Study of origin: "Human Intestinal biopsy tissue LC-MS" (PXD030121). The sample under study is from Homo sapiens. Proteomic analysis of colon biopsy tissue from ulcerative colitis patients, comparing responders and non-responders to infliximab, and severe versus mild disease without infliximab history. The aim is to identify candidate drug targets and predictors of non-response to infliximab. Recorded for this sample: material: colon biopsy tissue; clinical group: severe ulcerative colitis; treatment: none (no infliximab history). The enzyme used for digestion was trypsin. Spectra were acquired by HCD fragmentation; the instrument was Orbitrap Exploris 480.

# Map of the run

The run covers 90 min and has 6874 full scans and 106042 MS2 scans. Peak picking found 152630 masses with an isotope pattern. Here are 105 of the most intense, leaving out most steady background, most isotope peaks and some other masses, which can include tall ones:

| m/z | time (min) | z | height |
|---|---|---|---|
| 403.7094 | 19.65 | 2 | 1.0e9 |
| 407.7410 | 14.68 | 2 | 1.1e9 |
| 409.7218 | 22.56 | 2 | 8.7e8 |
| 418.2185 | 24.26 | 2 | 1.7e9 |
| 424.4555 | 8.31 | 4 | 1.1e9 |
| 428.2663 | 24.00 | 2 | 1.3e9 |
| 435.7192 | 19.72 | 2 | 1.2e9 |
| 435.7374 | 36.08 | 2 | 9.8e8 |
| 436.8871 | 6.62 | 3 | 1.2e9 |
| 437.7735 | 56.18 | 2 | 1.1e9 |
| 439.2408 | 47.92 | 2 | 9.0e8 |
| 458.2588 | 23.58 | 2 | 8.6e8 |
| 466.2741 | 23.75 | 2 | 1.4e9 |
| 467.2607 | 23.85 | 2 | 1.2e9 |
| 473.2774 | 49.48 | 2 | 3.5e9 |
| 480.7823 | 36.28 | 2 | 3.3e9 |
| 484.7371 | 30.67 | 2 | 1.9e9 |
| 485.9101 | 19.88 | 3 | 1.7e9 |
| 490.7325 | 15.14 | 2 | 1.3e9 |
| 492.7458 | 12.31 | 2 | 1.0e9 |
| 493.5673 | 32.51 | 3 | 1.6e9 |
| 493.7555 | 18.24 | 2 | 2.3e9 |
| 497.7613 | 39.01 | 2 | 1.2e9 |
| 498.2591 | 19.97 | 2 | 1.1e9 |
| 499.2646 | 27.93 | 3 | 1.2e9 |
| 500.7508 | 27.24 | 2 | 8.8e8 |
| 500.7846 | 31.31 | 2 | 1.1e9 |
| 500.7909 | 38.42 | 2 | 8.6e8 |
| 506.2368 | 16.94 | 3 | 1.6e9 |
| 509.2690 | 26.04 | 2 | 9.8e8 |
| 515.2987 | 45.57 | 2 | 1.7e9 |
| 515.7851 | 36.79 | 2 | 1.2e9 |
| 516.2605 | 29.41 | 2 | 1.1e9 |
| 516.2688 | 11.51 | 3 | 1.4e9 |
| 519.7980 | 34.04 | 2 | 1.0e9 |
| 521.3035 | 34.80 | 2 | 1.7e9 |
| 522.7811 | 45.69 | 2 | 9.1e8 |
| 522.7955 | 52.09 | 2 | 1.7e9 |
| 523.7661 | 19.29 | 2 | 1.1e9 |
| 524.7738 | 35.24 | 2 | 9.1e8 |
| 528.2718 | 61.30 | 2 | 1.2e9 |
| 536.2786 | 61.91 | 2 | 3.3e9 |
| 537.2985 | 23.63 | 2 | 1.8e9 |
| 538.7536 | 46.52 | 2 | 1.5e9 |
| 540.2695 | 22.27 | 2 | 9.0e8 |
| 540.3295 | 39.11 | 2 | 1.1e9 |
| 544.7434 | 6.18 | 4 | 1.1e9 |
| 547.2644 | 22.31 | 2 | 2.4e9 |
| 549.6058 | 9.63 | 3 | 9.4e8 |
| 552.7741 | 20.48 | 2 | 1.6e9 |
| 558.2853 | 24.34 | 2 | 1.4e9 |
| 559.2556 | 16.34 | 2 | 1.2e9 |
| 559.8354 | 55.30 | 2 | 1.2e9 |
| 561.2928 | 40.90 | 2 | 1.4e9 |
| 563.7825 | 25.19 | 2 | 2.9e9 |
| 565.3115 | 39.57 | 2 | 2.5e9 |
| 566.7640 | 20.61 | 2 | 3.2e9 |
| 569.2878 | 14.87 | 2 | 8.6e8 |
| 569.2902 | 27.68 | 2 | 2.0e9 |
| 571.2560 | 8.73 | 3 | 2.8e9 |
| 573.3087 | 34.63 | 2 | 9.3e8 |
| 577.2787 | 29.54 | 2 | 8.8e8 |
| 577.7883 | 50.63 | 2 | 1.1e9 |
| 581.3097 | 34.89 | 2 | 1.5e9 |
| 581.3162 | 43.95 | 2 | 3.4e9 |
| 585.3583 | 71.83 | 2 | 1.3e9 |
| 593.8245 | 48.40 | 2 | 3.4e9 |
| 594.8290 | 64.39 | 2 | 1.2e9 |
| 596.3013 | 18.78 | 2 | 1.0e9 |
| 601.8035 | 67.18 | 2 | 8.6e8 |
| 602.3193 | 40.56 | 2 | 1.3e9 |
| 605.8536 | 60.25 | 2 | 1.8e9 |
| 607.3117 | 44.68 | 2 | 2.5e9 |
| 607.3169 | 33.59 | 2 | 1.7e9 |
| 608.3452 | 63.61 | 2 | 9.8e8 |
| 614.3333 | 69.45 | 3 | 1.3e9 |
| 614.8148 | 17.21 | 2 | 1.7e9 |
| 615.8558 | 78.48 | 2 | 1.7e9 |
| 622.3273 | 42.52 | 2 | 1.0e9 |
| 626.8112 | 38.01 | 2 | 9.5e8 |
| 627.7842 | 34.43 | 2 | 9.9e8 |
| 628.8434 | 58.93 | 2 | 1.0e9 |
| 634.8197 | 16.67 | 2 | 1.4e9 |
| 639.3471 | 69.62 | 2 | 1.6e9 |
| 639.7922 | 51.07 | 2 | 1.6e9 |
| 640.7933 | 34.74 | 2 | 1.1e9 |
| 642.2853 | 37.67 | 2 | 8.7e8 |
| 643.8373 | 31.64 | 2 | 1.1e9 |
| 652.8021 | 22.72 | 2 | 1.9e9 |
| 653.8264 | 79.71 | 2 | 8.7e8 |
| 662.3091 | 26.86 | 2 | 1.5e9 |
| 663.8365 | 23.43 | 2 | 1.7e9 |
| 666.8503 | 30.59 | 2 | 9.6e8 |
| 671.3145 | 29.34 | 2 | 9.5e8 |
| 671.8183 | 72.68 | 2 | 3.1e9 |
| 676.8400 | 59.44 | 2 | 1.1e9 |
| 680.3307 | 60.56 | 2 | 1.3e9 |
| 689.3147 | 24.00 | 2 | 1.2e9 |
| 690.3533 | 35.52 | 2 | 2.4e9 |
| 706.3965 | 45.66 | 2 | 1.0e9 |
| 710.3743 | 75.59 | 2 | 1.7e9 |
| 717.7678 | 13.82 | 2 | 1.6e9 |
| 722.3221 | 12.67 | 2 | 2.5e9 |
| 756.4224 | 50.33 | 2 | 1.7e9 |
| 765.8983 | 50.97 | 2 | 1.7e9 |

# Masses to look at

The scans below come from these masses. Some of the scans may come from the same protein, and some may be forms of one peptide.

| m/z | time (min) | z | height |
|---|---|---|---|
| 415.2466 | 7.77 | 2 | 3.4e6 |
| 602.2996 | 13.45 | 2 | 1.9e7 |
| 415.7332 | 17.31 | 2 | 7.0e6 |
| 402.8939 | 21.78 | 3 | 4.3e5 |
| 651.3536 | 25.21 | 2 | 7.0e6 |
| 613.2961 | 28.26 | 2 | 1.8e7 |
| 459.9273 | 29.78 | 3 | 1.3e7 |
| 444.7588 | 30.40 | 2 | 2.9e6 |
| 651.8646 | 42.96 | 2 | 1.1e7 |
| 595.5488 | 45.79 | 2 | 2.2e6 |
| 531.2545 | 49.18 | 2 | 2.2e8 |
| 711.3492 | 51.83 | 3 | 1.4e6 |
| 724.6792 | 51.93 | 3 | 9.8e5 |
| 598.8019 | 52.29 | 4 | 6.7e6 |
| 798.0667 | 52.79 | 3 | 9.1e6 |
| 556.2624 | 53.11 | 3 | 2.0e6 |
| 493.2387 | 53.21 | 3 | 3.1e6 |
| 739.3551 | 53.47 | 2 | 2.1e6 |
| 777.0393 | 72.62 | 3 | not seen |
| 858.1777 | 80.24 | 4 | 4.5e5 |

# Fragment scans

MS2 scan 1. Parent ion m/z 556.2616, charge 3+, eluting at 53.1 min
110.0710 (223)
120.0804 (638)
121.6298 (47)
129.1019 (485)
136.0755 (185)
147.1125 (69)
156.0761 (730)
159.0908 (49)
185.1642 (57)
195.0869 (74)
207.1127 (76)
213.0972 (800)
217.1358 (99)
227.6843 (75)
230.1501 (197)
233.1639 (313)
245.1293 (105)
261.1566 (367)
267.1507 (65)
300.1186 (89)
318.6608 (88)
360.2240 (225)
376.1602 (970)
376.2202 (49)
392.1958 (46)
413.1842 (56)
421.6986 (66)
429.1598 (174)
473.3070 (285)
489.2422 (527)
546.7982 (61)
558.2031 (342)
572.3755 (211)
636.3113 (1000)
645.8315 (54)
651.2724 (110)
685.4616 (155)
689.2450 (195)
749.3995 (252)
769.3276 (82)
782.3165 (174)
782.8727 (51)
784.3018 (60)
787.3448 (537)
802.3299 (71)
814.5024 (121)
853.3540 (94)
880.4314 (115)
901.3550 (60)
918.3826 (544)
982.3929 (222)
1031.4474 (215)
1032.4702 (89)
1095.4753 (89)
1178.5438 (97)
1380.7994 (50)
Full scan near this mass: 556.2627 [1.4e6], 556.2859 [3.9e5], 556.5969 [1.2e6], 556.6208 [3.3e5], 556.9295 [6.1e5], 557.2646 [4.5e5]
Peptide matches:
- TKPSDEEMLFIYGH: secure
From: Acyl-CoA-binding protein (DBI, P07108)
Assigned peaks:
110.0710,H immonium
120.0804,F immonium
136.0755,Y immonium
156.0761,y1
195.0869,y2-H2O
213.0972,y2
230.1501,b2
233.1639,internal LF-CO
245.1293,y4++
261.1566,internal LF
300.1186,internal PSD
318.6608,y5++
376.1602,y3
392.1958,internal MLF
429.1598,internal PSDE
489.2422,y4
558.2031,internal PSDEE
636.3113,y5
689.2450,internal PSDEEM
749.3995,y6
769.3276,b7-H2O
787.3448,b7
880.4314,y7
901.3550,b8-NH3
918.3826,b8
1178.5438,b10

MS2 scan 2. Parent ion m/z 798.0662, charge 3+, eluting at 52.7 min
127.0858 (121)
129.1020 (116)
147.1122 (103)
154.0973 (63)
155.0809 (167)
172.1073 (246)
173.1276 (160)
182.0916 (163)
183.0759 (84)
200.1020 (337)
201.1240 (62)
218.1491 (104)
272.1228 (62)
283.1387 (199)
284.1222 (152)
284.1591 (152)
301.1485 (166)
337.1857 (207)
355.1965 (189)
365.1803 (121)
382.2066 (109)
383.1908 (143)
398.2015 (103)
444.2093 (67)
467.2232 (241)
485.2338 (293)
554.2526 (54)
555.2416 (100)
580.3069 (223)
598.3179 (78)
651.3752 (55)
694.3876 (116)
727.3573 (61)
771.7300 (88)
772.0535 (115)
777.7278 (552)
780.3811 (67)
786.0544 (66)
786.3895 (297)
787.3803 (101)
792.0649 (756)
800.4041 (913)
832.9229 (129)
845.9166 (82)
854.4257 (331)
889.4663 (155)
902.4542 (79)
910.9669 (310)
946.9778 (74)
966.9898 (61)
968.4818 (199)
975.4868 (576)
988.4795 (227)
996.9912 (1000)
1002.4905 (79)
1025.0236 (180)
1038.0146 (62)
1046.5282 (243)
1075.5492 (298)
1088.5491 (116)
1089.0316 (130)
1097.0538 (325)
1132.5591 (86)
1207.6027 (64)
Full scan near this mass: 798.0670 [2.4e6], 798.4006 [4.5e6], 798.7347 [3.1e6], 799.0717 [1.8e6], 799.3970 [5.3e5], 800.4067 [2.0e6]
Peptide matches:
- QATVGDINTERPGMLDFTGK[Carbamyl]AK: uncertain
From: Acyl-CoA-binding protein (DBI, P07108), if the peptide is right
Assigned peaks:
127.0858,internal PG-CO
129.1020,y1-H2O
147.1122,y1
155.0809,internal PG
172.1073,a2
182.0916,b2-H2O
183.0759,b2-NH3
200.1020,b2
201.1240,y2-NH3
218.1491,y2
272.1228,internal VGD
283.1387,b3-H2O
284.1222,b3-NH3
301.1485,b3
382.2066,b4-H2O
383.1908,b4-NH3
444.2093,internal DINT
554.2526,b6-H2O
555.2416,b6-NH3
694.3876,y6
792.0649,precursor-H2O+++
845.9166,y15-NH3++
854.4257,y15++
902.4542,y16-NH3++
910.9669,y16++
968.4818,y17++
988.4795,y18-NH3++
996.9912,y18++
1038.0146,y19-NH3++
1046.5282,y19++
1088.5491,y20-NH3++
1097.0538,y20++
1132.5591,y21++
1207.6027,y11

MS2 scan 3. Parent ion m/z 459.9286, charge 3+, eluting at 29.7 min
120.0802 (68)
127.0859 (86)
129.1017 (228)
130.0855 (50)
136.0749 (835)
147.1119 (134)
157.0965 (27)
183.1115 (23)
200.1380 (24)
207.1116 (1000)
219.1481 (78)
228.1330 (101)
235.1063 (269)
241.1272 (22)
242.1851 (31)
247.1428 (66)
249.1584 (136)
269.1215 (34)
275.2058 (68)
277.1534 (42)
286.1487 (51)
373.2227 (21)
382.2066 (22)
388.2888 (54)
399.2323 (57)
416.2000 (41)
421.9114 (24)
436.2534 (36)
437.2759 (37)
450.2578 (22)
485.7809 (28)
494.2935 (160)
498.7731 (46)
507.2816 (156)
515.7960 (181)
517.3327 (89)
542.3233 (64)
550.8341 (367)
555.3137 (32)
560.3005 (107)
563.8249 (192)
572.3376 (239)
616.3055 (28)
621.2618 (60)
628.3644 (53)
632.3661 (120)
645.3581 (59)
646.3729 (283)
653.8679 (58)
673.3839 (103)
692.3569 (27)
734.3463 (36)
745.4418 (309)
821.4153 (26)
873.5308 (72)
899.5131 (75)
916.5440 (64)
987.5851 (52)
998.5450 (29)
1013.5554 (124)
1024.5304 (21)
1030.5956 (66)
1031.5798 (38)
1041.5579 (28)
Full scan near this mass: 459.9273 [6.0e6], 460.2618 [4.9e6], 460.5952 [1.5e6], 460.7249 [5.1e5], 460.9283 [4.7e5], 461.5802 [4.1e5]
Peptide matches: not identified

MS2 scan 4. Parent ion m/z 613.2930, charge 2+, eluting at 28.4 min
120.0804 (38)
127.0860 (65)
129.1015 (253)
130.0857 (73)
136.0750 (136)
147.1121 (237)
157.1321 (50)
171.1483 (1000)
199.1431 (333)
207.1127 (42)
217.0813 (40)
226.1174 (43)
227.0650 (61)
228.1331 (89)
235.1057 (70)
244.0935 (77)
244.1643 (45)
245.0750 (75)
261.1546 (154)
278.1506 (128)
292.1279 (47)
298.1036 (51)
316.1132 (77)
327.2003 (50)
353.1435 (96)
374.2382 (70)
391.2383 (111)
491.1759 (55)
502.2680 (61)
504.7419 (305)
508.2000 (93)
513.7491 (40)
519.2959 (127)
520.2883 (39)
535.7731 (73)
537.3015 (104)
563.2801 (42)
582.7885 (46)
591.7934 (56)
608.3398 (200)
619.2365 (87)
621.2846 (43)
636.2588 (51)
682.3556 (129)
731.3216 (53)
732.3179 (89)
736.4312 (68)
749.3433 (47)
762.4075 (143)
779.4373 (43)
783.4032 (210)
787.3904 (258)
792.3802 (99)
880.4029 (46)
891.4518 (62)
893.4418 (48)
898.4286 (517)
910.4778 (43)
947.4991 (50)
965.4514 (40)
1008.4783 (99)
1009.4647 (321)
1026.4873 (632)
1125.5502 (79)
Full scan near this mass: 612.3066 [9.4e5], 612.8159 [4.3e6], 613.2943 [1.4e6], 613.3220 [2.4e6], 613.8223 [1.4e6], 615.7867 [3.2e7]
Peptide matches:
- EDAMK[Carbamyl]AYINK: probable
From: Acyl-CoA-binding protein (DBI, P07108)
Assigned peaks:
129.1015,y1-H2O
130.0857,y1-NH3
136.0750,Y immonium
147.1121,y1
217.0813,a2
227.0650,b2-H2O
245.0750,b2
261.1546,y2
298.1036,b3-H2O
316.1132,b3
374.2382,y3
537.3015,y4
608.3398,y5
762.4075,y6-NH3
779.4373,y6
910.4778,y7

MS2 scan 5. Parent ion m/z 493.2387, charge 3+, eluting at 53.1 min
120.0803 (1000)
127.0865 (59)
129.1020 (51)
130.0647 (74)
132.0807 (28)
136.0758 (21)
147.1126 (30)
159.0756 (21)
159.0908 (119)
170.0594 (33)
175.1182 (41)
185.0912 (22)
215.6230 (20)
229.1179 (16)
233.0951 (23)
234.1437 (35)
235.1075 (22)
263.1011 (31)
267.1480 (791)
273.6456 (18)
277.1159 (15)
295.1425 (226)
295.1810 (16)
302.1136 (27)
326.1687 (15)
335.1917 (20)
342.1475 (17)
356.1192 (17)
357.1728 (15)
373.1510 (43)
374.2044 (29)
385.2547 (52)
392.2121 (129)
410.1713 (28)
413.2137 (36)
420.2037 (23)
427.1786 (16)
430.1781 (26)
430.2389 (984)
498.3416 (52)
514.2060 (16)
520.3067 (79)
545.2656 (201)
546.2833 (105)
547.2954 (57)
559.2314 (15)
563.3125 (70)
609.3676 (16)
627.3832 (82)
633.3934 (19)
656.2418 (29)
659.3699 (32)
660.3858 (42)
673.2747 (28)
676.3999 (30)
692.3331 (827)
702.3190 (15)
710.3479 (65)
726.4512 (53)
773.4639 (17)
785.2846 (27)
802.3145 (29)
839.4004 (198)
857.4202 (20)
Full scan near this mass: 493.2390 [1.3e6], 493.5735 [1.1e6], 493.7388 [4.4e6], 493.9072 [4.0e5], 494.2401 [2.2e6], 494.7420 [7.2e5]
Peptide matches:
- WDAWNELK[Carbamyl]GTSK: uncertain
From: Acyl-CoA-binding protein (DBI, P07108), if the peptide is right
Assigned peaks:
129.1020,y1-H2O
147.1126,y1
159.0908,W immonium
234.1437,y2
273.6456,y5-NH3++
302.1136,b2
335.1917,y3
373.1510,b3
374.2044,y4-H2O
392.2121,y4
546.2833,y5-NH3
559.2314,b4
563.3125,y5
656.2418,b5-NH3
659.3699,y6-NH3
673.2747,b5
676.3999,y6
785.2846,b6-NH3
802.3145,b6

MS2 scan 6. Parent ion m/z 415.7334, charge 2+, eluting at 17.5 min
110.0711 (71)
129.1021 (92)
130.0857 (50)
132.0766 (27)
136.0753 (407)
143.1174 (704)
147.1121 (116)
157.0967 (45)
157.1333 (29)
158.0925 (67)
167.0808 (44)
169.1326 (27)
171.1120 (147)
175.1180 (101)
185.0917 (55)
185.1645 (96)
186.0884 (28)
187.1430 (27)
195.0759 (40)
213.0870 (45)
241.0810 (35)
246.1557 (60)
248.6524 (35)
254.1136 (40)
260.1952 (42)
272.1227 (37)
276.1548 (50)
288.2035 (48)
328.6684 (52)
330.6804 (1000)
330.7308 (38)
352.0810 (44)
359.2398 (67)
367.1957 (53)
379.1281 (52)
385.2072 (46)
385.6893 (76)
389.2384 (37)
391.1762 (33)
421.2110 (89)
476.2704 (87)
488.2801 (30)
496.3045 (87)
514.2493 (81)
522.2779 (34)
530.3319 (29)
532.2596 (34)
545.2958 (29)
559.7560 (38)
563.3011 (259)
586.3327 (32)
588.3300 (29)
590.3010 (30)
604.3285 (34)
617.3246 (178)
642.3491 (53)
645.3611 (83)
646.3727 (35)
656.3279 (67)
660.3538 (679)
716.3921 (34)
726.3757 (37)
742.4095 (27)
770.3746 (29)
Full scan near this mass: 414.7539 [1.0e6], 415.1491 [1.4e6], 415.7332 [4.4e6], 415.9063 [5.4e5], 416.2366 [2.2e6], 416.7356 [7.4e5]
Peptide matches:
- GLPSSIEK: secure
From: Immunoglobulin heavy constant gamma 4 (IGHG4, P01861)
Assigned peaks:
129.1021,y1-H2O
130.0857,y1-NH3
143.1174,a2
147.1121,y1
157.0967,internal PS-CO
167.0808,internal PS-H2O
171.1120,b2
185.0917,internal PS
254.1136,internal PSS-H2O
272.1227,internal PSS
276.1548,y2
330.6804,y6++
385.2072,internal LPSS
389.2384,y3
476.2704,y4
514.2493,internal PSSIE
545.2958,y5-H2O
563.3011,y5
642.3491,y6-H2O
660.3538,y6

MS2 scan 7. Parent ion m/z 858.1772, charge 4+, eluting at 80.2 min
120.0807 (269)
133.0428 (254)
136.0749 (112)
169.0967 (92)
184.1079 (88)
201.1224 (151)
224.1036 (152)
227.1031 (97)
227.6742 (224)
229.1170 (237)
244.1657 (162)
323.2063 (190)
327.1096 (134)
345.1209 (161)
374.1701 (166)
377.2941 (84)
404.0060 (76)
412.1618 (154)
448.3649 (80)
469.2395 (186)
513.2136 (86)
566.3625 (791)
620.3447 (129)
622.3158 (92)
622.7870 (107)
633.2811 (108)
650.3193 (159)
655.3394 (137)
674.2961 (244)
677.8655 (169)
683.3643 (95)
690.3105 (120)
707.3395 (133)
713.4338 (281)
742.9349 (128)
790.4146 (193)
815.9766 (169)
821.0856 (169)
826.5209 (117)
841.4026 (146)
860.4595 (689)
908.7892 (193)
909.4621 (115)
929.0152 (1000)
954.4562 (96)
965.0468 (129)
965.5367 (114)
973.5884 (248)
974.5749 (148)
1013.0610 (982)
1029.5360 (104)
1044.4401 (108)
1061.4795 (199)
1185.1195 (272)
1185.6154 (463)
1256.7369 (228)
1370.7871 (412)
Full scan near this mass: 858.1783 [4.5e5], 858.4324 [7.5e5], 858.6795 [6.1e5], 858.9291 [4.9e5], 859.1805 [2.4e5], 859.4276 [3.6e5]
Peptide matches:
- VESK[Carbamyl]YGPPC[Carbamidomethyl]PSC[Carbamidomethyl]PAPEFLGGPSVFLFPPKPK: outside chance
From: Immunoglobulin heavy constant gamma 4 (IGHG4, P01861), if the peptide is right
Assigned peaks:
120.0807,F immonium
133.0428,C(cam) immonium
136.0749,Y immonium
169.0967,internal PA
201.1224,a2
227.1031,internal PE
229.1170,b2
244.1657,y2
323.2063,internal PPK
327.1096,internal C[Carbamidomethyl]PS-H2O
345.1209,internal C[Carbamidomethyl]PS
374.1701,internal PEF
412.1618,internal GPPC[Carbamidomethyl]
469.2395,b4-H2O
513.2136,internal PSC[Carbamidomethyl]PA
566.3625,y5
622.3158,a5
633.2811,b5-NH3
650.3193,b5
690.3105,b6-NH3
707.3395,b6
713.4338,y6
790.4146,y22+++
815.9766,y15++
826.5209,y7
929.0152,y17++
973.5884,y8
1013.0610,y19++
1044.4401,b9-NH3
1061.4795,b9
1185.1195,y22++
1185.6154,y22++ M+1
1256.7369,y11
1370.7871,y13

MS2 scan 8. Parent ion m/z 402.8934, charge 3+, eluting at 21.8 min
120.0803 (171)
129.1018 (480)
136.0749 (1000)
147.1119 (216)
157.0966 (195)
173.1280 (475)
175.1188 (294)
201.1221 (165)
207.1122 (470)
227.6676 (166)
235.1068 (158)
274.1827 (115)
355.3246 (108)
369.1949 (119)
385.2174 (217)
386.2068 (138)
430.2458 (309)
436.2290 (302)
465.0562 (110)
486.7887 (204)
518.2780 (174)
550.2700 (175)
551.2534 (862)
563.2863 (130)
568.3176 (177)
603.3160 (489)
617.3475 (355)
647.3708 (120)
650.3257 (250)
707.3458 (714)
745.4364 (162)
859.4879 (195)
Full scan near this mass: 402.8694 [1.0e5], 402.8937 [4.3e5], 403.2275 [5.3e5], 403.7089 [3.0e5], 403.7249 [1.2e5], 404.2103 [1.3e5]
Peptide matches:
- AYINKVEELK: secure
From: Acyl-CoA-binding protein (DBI, P07108)
Assigned peaks:
129.1018,y1-H2O
136.0749,Y immonium
147.1119,y1
207.1122,a2
235.1068,b2
430.2458,y7++
486.7887,y8++
518.2780,y4
568.3176,y9++
617.3475,y5
745.4364,y6
859.4879,y7

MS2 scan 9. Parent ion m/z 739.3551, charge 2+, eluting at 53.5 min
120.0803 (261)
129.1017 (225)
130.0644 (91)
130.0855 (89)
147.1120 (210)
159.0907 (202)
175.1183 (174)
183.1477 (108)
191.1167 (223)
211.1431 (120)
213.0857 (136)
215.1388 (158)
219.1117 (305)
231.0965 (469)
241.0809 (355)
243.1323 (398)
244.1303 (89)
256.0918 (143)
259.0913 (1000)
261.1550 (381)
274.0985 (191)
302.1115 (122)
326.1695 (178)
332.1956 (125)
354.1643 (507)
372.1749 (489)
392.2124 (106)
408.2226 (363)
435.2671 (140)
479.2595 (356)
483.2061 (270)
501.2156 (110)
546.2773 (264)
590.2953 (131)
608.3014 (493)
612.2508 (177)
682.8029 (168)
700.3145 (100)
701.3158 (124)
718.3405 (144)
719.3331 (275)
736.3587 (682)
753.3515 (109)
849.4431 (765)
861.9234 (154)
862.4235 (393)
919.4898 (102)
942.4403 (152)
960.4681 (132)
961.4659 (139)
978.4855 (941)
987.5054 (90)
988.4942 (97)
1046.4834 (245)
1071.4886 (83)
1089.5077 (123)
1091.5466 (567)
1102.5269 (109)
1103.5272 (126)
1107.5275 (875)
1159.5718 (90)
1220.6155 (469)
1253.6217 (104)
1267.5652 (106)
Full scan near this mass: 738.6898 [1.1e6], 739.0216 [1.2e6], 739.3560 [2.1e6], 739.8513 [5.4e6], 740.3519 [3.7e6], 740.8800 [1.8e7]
Peptide matches:
- WDAWNELK[Carbamyl]GTSK: outside chance
From: Acyl-CoA-binding protein (DBI, P07108), if the peptide is right
Assigned peaks:
129.1017,y1-H2O
130.0855,y1-NH3
147.1120,y1
159.0907,W immonium
302.1115,b2
392.2124,y4
546.2773,y5-NH3
919.4898,y8
1159.5718,y10-NH3

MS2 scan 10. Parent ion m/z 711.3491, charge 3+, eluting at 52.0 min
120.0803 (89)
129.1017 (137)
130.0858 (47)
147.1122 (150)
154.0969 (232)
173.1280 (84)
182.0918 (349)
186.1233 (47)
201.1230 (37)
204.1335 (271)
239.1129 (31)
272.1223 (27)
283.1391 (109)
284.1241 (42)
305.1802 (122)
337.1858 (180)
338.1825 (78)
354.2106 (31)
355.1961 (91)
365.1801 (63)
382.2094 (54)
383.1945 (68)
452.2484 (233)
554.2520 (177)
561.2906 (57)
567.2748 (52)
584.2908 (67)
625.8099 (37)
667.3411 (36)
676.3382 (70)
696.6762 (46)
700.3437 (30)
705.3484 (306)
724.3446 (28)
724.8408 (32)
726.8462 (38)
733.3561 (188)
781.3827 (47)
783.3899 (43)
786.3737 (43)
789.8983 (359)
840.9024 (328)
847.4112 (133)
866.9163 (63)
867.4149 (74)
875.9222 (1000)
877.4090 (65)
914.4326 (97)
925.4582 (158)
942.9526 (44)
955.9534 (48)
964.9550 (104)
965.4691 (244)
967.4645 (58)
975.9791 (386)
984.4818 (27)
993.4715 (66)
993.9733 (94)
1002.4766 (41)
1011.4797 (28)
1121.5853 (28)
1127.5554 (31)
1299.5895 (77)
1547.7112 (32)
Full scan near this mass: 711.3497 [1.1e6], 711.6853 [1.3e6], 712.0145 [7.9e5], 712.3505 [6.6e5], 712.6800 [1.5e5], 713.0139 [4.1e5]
Peptide matches:
- QAT[Dehydrated]VGDINTERPGMLDFTGK: uncertain
From: Acyl-CoA-binding protein (DBI, P07108), if the peptide is right
Assigned peaks:
120.0803,F immonium
129.1017,y1-H2O
130.0858,y1-NH3
147.1122,y1
182.0918,b2-H2O
186.1233,y2-H2O
204.1335,y2
272.1223,internal VGD
283.1391,b3
305.1802,y3
354.2106,a4
365.1801,b4-NH3
382.2094,b4
452.2484,y4
554.2520,b6
561.2906,y10++
567.2748,y5
584.2908,b11++
625.8099,y11++
667.3411,b7
676.3382,y12++
705.3484,precursor-H2O+++
724.3446,y13-H2O++
724.8408,y13-NH3++
726.8462,b14++
733.3561,y13++
781.3827,b8
783.3899,b15++
789.8983,y14++
840.9024,b16++
847.4112,y15++
866.9163,y16-H2O++
867.4149,y16-NH3++
875.9222,y16++
914.4326,b17++
925.4582,y17++
955.9534,b18-H2O++
964.9550,b18++
965.4691,y9
993.4715,b19++
993.9733,y19-NH3++
1011.4797,b10
1121.5853,y10

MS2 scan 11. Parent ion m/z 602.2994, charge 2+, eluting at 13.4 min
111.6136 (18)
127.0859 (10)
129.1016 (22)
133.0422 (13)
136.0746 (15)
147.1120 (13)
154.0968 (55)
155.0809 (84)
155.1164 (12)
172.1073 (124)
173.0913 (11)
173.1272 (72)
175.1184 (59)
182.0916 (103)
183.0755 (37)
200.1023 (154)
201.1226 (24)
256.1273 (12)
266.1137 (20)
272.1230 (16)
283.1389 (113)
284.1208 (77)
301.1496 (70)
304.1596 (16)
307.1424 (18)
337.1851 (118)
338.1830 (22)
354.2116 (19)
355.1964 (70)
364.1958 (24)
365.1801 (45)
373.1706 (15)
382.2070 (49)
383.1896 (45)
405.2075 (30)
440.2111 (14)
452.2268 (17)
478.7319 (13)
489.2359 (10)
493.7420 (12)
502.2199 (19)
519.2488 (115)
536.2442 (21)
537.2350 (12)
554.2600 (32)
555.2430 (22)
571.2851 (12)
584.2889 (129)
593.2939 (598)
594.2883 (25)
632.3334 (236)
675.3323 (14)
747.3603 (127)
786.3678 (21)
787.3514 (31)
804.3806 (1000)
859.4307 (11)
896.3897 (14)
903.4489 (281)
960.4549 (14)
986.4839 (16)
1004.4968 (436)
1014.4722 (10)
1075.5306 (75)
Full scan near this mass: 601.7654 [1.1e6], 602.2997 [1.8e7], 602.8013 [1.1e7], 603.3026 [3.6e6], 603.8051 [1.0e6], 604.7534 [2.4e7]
Peptide matches:
- QATVGDINTER: secure
From: Acyl-CoA-binding protein (DBI, P07108)
Assigned peaks:
155.0809,internal AT-H2O
172.1073,a2
173.0913,internal AT
173.1272,internal TV-CO
175.1184,y1
182.0916,b2-H2O
183.0755,b2-NH3
200.1023,b2
201.1226,internal TV
272.1230,internal VGD
283.1389,b3-H2O
284.1208,b3-NH3
301.1496,b3
304.1596,y2
365.1801,y6-H2O++
373.1706,internal TVGD
382.2070,b4-H2O
383.1896,b4-NH3
405.2075,y3
440.2111,b5-NH3
452.2268,y8++
493.7420,y9-H2O++
502.2199,y4-NH3
519.2488,y4
554.2600,b6-H2O
555.2430,b6-NH3
593.2939,precursor-H2O++
632.3334,y5
747.3603,y6
786.3678,y7-H2O
787.3514,y7-NH3
804.3806,y7
903.4489,y8
986.4839,y9-H2O
1004.4968,y9
1075.5306,y10

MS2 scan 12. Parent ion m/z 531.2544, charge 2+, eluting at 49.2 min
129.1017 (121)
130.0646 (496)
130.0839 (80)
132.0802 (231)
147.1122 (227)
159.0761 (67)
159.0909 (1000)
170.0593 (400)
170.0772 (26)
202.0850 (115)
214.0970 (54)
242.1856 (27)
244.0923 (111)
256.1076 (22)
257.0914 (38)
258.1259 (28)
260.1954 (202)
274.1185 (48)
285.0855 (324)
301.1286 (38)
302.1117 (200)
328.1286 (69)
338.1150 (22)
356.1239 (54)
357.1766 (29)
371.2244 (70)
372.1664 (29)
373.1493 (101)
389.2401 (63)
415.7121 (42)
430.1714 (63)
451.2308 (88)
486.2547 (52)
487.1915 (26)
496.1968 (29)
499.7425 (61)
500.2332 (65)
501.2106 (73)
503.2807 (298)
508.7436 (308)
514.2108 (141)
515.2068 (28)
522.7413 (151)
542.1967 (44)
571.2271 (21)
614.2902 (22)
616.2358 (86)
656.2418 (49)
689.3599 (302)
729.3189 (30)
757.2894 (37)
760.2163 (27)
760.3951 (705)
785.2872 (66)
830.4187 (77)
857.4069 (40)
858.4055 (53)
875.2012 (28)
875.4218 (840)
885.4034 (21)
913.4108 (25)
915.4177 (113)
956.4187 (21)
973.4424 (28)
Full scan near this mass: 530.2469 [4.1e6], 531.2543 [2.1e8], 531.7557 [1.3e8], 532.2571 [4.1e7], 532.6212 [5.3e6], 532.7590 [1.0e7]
Peptide matches:
- WDAWNELK: secure
From: Acyl-CoA-binding protein (DBI, P07108)
Assigned peaks:
129.1017,y1-H2O
130.0839,y1-NH3
147.1122,y1
159.0909,W immonium
242.1856,y2-H2O
244.0923,internal NE
260.1954,y2
274.1185,a2
301.1286,internal WN
302.1117,b2
357.1766,internal NEL
371.2244,y3-H2O
372.1664,internal AWN
373.1493,b3
389.2401,y3
430.1714,internal WNE
486.2547,y4-NH3
487.1915,internal DAWN
501.2106,internal AWNE
503.2807,y4
522.7413,precursor-NH3++
656.2418,b5-NH3
689.3599,y5
760.3951,y6
785.2872,b6-NH3
857.4069,y7-H2O
875.4218,y7

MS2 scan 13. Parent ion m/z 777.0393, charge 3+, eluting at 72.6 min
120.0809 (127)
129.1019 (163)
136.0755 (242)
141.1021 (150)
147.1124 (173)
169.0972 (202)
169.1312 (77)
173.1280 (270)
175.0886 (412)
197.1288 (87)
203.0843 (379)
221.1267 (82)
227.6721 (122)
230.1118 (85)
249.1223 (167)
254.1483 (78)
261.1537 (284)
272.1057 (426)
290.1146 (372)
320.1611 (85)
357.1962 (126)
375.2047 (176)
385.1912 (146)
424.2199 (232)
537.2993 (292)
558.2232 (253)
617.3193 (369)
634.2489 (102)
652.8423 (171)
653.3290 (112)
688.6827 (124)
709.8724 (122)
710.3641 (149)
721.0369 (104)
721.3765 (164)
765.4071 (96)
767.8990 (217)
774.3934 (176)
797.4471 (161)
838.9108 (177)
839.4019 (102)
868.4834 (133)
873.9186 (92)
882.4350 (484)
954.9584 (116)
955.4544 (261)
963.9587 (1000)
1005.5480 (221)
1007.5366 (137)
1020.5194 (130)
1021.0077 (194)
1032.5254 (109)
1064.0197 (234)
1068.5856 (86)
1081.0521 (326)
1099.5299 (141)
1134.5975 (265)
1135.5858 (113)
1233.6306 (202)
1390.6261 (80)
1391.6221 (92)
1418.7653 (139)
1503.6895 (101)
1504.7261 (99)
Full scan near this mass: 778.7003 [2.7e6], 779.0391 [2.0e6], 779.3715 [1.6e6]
Peptide matches:
- MASIYSEEGNIEHAFILYNK: secure
From: STAM-binding protein (STAMBP, O95630)
Assigned peaks:
120.0809,F immonium
129.1019,y1-H2O
136.0755,Y immonium
147.1124,y1
175.0886,a2
203.0843,b2
261.1537,y2
272.1057,b3-H2O
290.1146,b3
385.1912,b4-H2O
424.2199,y3
537.2993,y4
709.8724,y12++
774.3934,y13++
797.4471,y6
838.9108,y14++
868.4834,y7
873.9186,y15-NH3++
882.4350,y15++
954.9584,y16-H2O++
955.4544,y16-NH3++
963.9587,y16++
1005.5480,y8
1020.5194,y17++
1064.0197,y18++
1099.5299,y19++
1134.5975,y9
1418.7653,y12

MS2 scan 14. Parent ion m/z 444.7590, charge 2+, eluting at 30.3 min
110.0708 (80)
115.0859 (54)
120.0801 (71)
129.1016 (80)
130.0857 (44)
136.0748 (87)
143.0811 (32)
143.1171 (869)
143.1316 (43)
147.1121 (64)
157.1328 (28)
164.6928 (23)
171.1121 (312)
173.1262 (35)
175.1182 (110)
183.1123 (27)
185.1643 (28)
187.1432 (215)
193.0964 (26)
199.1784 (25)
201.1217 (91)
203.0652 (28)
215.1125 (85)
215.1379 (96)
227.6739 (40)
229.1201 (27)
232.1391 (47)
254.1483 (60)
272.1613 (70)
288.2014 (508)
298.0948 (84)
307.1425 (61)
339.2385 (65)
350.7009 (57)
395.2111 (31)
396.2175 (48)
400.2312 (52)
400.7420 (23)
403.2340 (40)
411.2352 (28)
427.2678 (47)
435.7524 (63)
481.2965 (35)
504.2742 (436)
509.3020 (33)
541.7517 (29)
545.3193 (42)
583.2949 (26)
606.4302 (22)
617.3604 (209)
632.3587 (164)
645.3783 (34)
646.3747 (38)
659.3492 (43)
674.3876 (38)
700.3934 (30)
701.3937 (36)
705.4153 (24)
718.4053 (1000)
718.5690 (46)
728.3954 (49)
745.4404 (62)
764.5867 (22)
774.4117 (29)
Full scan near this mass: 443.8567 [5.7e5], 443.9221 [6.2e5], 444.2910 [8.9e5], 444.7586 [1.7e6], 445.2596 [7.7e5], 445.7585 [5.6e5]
Peptide matches:
- AVTITDLR: secure
From: STAM-binding protein (STAMBP, O95630)
Assigned peaks:
143.1171,a2
171.1121,b2
173.1262,internal VT-CO
175.1182,y1
183.1123,internal VT-H2O
187.1432,internal TI-CO
201.1217,internal VT
215.1379,internal TI
254.1483,b3-H2O
272.1613,b3
288.2014,y2
350.7009,y6-H2O++
400.2312,y7-H2O++
403.2340,y3
435.7524,precursor-H2O++
504.2742,y4
617.3604,y5
700.3934,y6-H2O
718.4053,y6

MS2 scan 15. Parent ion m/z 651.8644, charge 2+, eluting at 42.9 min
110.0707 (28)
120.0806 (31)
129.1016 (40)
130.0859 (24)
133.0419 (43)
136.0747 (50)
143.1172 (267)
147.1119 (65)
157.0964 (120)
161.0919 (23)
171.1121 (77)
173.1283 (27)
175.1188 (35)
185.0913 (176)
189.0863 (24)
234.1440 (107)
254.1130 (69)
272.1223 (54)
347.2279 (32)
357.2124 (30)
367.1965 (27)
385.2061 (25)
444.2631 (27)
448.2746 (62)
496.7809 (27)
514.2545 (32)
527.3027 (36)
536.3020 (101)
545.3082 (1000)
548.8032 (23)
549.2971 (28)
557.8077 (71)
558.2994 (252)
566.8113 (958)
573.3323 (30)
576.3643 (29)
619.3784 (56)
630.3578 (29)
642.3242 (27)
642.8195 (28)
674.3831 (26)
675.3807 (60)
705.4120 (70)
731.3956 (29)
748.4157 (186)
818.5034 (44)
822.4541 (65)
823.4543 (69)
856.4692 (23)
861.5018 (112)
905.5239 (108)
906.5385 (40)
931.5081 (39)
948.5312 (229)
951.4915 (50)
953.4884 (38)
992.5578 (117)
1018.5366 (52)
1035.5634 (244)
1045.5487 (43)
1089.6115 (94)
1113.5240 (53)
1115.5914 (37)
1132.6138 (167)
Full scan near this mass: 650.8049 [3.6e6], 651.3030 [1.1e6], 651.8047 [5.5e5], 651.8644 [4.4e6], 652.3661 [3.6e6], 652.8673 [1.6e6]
Compared with scan 6, this peptide measures about 472.26 Da heavier. Recurring here: that scan's b2 and y1. Moved by the same mass: scan 6's y2 to 748.4157 (y6 here), y3 to 861.5018 (y7 here), y4 to 948.5312 (y8 here), y5 to 1035.5634 (y9 here), y6 to 1132.6138 (y10 here).
Peptide matches:
- GLPSSIEK[Carbamyl]TISK: probable
From: Immunoglobulin heavy constant gamma 4 (IGHG4, P01861)
Assigned peaks:
129.1016,y1-H2O
130.0859,y1-NH3
143.1172,a2
147.1119,y1
157.0964,internal PS-CO
171.1121,b2
185.0913,internal PS
234.1440,y2
254.1130,internal PSS-H2O
272.1223,internal PSS
347.2279,y3
385.2061,internal LPSS
448.2746,y4
557.8077,y10-H2O++
558.2994,y10-NH3++
566.8113,y10++
619.3784,y5
731.3956,y6-NH3
748.4157,y6
861.5018,y7
931.5081,y8-NH3
948.5312,y8
1018.5366,y9-NH3
1035.5634,y9
1115.5914,y10-NH3
1132.6138,y10

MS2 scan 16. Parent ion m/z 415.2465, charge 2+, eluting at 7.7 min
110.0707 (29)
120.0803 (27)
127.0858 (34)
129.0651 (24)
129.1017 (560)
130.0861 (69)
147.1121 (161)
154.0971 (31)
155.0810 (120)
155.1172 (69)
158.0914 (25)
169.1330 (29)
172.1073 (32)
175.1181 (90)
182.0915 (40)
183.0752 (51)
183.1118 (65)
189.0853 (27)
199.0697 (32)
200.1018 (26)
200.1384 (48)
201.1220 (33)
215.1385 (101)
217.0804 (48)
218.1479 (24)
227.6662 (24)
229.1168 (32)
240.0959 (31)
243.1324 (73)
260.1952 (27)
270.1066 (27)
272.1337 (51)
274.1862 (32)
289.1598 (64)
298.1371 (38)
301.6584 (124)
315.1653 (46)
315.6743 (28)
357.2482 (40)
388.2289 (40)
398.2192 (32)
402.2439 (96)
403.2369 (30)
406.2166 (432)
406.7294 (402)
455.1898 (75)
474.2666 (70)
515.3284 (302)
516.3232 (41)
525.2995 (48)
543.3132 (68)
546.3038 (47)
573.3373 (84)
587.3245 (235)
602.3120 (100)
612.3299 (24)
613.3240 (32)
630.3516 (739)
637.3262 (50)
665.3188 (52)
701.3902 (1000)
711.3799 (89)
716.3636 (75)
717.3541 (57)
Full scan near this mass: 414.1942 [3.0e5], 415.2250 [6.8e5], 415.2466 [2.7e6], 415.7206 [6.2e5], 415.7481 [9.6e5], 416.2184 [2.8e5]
Peptide matches:
- KAGGTK[Carbamyl]PK: favoured
- KAGGTKPK[Carbamyl]: outside chance
The fragments leave the site open.
From: Histone H1.2 (H1-2, P16403)
Assigned peaks, assuming the first:
129.1017,y1-H2O
130.0861,y1-NH3
147.1121,y1
183.1118,b2-NH3
200.1384,b2
406.7294,precursor-NH3++
573.3373,y5
613.3240,y6-NH3
630.3516,y6
701.3902,y7

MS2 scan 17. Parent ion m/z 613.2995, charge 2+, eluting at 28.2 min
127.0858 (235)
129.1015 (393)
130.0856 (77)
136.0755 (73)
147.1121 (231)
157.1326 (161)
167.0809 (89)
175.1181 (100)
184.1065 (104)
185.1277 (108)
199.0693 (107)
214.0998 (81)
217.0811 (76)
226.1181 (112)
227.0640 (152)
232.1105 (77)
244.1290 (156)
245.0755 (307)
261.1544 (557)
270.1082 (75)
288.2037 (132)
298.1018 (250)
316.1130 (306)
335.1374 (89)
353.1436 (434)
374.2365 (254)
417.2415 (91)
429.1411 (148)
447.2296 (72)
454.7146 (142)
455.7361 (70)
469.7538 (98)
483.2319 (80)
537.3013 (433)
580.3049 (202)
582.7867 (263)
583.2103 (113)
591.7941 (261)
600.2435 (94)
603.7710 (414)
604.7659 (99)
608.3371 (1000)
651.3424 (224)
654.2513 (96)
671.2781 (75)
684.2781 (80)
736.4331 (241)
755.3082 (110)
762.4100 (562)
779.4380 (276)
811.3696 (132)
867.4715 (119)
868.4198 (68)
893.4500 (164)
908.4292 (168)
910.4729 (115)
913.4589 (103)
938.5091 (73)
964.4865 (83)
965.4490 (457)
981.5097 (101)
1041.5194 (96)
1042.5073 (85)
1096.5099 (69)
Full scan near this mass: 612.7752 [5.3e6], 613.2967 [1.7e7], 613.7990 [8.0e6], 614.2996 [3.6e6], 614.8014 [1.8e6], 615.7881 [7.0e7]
The same precursor as scan 4 and at about the same time. Shared peaks include that scan's b3, y1, y2, y3, y4, y5, y6 and y7.
Peptide matches:
- EDAMK[Carbamyl]AYINK: probable
From: Acyl-CoA-binding protein (DBI, P07108)
Assigned peaks:
129.1015,y1-H2O
130.0856,y1-NH3
136.0755,Y immonium
147.1121,y1
217.0811,a2
227.0640,b2-H2O
244.1290,y2-NH3
245.0755,b2
261.1544,y2
298.1018,b3-H2O
316.1130,b3
374.2365,y3
429.1411,b4-H2O
447.2296,y7-NH3++
455.7361,y7++
537.3013,y4
600.2435,b5-H2O
608.3371,y5
671.2781,b6-H2O
762.4100,y6-NH3
779.4380,y6
893.4500,y7-NH3
910.4729,y7
964.4865,y8-NH3
981.5097,y8

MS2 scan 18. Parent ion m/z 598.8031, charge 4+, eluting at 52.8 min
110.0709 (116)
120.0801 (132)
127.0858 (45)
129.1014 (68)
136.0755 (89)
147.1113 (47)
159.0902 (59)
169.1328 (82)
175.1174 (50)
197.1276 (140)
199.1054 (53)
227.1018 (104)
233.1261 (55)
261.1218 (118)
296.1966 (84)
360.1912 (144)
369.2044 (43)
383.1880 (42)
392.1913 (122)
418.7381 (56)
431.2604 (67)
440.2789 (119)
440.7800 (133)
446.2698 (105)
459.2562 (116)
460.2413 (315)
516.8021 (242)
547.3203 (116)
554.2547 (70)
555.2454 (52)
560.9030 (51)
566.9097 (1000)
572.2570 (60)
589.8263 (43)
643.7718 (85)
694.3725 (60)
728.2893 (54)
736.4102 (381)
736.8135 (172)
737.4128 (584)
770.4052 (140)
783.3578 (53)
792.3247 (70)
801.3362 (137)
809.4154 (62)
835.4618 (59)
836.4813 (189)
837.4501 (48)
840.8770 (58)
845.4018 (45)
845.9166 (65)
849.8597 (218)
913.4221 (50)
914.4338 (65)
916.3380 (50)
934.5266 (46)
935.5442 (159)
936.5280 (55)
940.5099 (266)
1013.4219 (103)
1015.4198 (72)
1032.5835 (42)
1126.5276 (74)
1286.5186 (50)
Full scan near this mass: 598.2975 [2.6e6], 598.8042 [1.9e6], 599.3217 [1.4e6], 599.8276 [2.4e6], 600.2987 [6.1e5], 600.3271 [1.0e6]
Peptide matches:
- QATVGDINTERPGMLDFTGK[Carbamyl]AK: uncertain
From: Acyl-CoA-binding protein (DBI, P07108), if the peptide is right
Assigned peaks:
120.0801,F immonium
129.1014,y1-H2O
147.1113,y1
383.1880,b4-NH3
446.2698,y4
547.3203,y5
554.2547,b6-H2O
555.2454,b6-NH3
572.2570,b6
694.3725,y6
809.4154,y7
845.4018,y15-H2O++
845.9166,y15-NH3++
914.4338,b17-H2O++

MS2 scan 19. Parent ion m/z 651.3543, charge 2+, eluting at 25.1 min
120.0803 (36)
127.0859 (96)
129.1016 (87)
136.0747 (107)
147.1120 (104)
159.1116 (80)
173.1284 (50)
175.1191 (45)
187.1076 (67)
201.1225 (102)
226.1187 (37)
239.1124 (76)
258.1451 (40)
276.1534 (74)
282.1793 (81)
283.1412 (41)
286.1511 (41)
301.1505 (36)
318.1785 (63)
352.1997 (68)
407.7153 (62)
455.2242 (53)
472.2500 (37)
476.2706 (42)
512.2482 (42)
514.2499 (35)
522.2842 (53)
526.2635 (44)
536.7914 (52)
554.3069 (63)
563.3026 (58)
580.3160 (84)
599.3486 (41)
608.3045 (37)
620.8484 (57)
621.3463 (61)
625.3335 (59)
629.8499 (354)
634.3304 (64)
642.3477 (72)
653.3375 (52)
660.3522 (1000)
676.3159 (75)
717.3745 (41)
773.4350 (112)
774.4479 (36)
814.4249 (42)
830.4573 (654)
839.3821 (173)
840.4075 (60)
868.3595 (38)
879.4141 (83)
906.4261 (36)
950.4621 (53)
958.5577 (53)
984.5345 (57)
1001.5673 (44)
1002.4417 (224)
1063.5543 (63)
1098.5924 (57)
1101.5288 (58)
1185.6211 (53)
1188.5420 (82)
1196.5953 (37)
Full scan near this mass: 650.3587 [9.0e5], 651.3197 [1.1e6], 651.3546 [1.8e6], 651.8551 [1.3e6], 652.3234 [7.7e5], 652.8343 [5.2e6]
Compared with scan 6, the neutral mass is about 471.24 Da heavier. Recurring here: scan 6's y1, y2, y4, y5 and y6. Moved by the same mass: scan 6's b2 to 642.3477 (b6 here).
Peptide matches:
- VSNK[Carbamyl]GLPSSIEK: probable
From: Immunoglobulin heavy constant gamma 4 (IGHG4, P01861)
Assigned peaks:
129.1016,y1-H2O
147.1120,y1
159.1116,a2
173.1284,internal SI-CO
187.1076,b2
201.1225,internal SI
258.1451,y2-H2O
276.1534,y2
283.1412,b3-H2O
286.1511,internal NK[Carbamyl]
301.1505,b3
455.2242,b4-NH3
472.2500,b4
476.2706,y4
512.2482,b5-NH3
514.2499,internal PSSIE
563.3026,y5
625.3335,b6-NH3
642.3477,b6
660.3522,y6
773.4350,y7
830.4573,y8
984.5345,y9-NH3
1001.5673,y9
1098.5924,y10-NH3
1185.6211,y11-NH3

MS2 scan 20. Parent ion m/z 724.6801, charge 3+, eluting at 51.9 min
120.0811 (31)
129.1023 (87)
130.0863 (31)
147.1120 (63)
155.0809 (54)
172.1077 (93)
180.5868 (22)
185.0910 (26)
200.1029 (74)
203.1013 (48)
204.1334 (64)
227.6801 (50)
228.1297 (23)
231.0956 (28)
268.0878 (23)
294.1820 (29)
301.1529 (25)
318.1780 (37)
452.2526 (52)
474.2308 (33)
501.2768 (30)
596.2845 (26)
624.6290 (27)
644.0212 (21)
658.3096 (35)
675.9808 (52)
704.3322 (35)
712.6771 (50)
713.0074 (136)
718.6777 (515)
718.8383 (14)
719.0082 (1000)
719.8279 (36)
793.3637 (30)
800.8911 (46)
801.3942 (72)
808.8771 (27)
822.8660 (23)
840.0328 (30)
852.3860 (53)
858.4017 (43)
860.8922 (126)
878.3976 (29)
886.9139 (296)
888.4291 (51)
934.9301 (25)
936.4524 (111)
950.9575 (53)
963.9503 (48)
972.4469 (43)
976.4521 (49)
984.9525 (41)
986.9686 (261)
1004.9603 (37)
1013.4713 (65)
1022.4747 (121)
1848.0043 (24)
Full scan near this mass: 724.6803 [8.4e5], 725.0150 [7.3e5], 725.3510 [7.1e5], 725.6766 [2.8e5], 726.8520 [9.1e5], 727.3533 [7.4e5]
Peptide matches:
- QATVGDINTERPGMLDFTGK and a sodium ion in place of a proton (+21.982 Da), position not fixed by the fragments: uncertain
From: Acyl-CoA-binding protein (DBI, P07108), if the peptide is right
Assigned peaks:
120.0811,F immonium
129.1023,y1-H2O
130.0863,y1-NH3
147.1120,y1
155.0809,internal PG
172.1077,a2
200.1029,b2
204.1334,y2
301.1529,b3
452.2526,y4
474.2308,y9-H2O++
718.6777,precursor-H2O+++
719.0082,precursor-NH3+++
800.8911,y14++
801.3942,y14++ M+1
852.3860,b16-NH3++
858.4017,y15++
860.8922,b16++
878.3976,y16-NH3++
886.9139,y16++
936.4524,y17++
976.4521,b18-NH3++
984.9525,b18++
986.9686,y18++
1004.9603,b19-NH3++
1013.4713,b19++
1022.4747,y19++

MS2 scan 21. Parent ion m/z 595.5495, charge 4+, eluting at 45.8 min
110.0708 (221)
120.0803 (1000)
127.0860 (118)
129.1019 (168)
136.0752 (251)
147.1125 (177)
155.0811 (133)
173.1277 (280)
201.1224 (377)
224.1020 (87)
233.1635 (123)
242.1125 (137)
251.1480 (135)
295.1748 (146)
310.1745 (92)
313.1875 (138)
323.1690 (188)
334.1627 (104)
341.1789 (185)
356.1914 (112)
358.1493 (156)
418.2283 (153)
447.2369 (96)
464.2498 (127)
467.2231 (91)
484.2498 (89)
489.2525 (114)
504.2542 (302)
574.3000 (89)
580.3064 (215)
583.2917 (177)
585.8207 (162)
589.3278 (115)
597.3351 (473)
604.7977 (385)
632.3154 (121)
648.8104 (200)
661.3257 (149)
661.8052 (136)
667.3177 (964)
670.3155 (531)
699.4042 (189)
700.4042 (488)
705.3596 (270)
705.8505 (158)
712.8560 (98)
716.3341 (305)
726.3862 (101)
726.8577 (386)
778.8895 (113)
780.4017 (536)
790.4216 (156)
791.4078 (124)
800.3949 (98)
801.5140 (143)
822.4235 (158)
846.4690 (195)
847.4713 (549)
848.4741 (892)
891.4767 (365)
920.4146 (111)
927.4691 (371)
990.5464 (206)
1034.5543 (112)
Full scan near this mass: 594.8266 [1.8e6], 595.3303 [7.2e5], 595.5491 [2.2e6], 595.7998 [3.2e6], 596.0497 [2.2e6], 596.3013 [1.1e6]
Peptide matches:
- HLK[Carbamyl]TKPSDEEMLFIYGHYK: uncertain
- HLKTK[Carbamyl]PSDEEMLFIYGHYK: outside chance
The fragments leave the site open.
From: Acyl-CoA-binding protein (DBI, P07108), if the peptide is right
Assigned peaks, assuming the first:
110.0708,H immonium
120.0803,F immonium
129.1019,y1-H2O
136.0752,Y immonium
147.1125,y1
251.1480,b2
295.1748,internal KPS-H2O
310.1745,y2
313.1875,internal KPS
334.1627,y5++
358.1493,internal YGH
447.2369,y3
504.2542,y4
604.7977,b10++
661.8052,b11-NH3++
667.3177,y5
670.3155,b11++
726.8577,b12++
780.4017,y6
800.3949,b13++
927.4691,y7

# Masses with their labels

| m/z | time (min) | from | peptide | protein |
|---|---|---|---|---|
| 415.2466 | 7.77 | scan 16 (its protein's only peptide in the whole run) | KAGGTK[Carbamyl]PK (site uncertain) | H1-2 (rests on one peptide) |
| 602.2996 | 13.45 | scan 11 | QATVGDINTER | DBI |
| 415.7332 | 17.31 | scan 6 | GLPSSIEK | IGHG4 |
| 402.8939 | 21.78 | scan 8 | AYINKVEELK | DBI |
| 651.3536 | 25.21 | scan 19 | VSNK[Carbamyl]GLPSSIEK | IGHG4 |
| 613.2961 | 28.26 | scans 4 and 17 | EDAMK[Carbamyl]AYINK | DBI |
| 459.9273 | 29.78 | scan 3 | unknown | - |
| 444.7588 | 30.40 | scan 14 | AVTITDLR | STAMBP |
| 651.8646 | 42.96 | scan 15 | GLPSSIEK[Carbamyl]TISK | IGHG4 |
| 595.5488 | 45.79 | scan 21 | HLK[Carbamyl]TKPSDEEMLFIYGHYK (only a guess) | DBI, if the peptide is right |
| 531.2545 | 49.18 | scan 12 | WDAWNELK | DBI |
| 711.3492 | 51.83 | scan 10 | QAT[Dehydrated]VGDINTERPGMLDFTGK (only a guess) | DBI, if the peptide is right |
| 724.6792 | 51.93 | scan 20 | QATVGDINTERPGMLDFTGK plus a sodium ion in place of a proton (+21.982 Da), site not determined (only a guess) | DBI, if the peptide is right |
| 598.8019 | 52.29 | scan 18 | QATVGDINTERPGMLDFTGK[Carbamyl]AK (only a guess) | DBI, if the peptide is right |
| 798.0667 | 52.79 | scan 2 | QATVGDINTERPGMLDFTGK[Carbamyl]AK (uncertain) | DBI, if the peptide is right |
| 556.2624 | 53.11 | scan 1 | TKPSDEEMLFIYGH | DBI |
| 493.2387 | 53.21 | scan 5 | WDAWNELK[Carbamyl]GTSK (only a guess) | DBI, if the peptide is right |
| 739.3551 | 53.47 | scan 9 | WDAWNELK[Carbamyl]GTSK (only a guess) | DBI, if the peptide is right |
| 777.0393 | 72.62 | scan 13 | MASIYSEEGNIEHAFILYNK | STAMBP |
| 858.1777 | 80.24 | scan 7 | VESK[Carbamyl]YGPPC[Carbamidomethyl]PSC[Carbamidomethyl]PAPEFLGGPSVFLFPPKPK (only a guess) | IGHG4, if the peptide is right |

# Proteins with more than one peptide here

- Scans 1, 4, 8, 11, 12 and 17: 5 peptides of Acyl-CoA-binding protein (DBI, P07108). These scans cover residues 18-31, 34-44, 56-63 and 68-82 of its 87 residues. Scans 2, 5, 9, 10, 18, 20 and 21 may belong here too.
- Scans 6, 15 and 19: 3 peptides of Immunoglobulin heavy constant gamma 4 (IGHG4, P01861). These scans cover residues 203-218 of its 396 residues. Scan 7 may belong here too.
- Scans 13 and 14: 2 peptides of STAM-binding protein (STAMBP, O95630). These scans cover residues 46-65 and 417-424 of its 424 residues.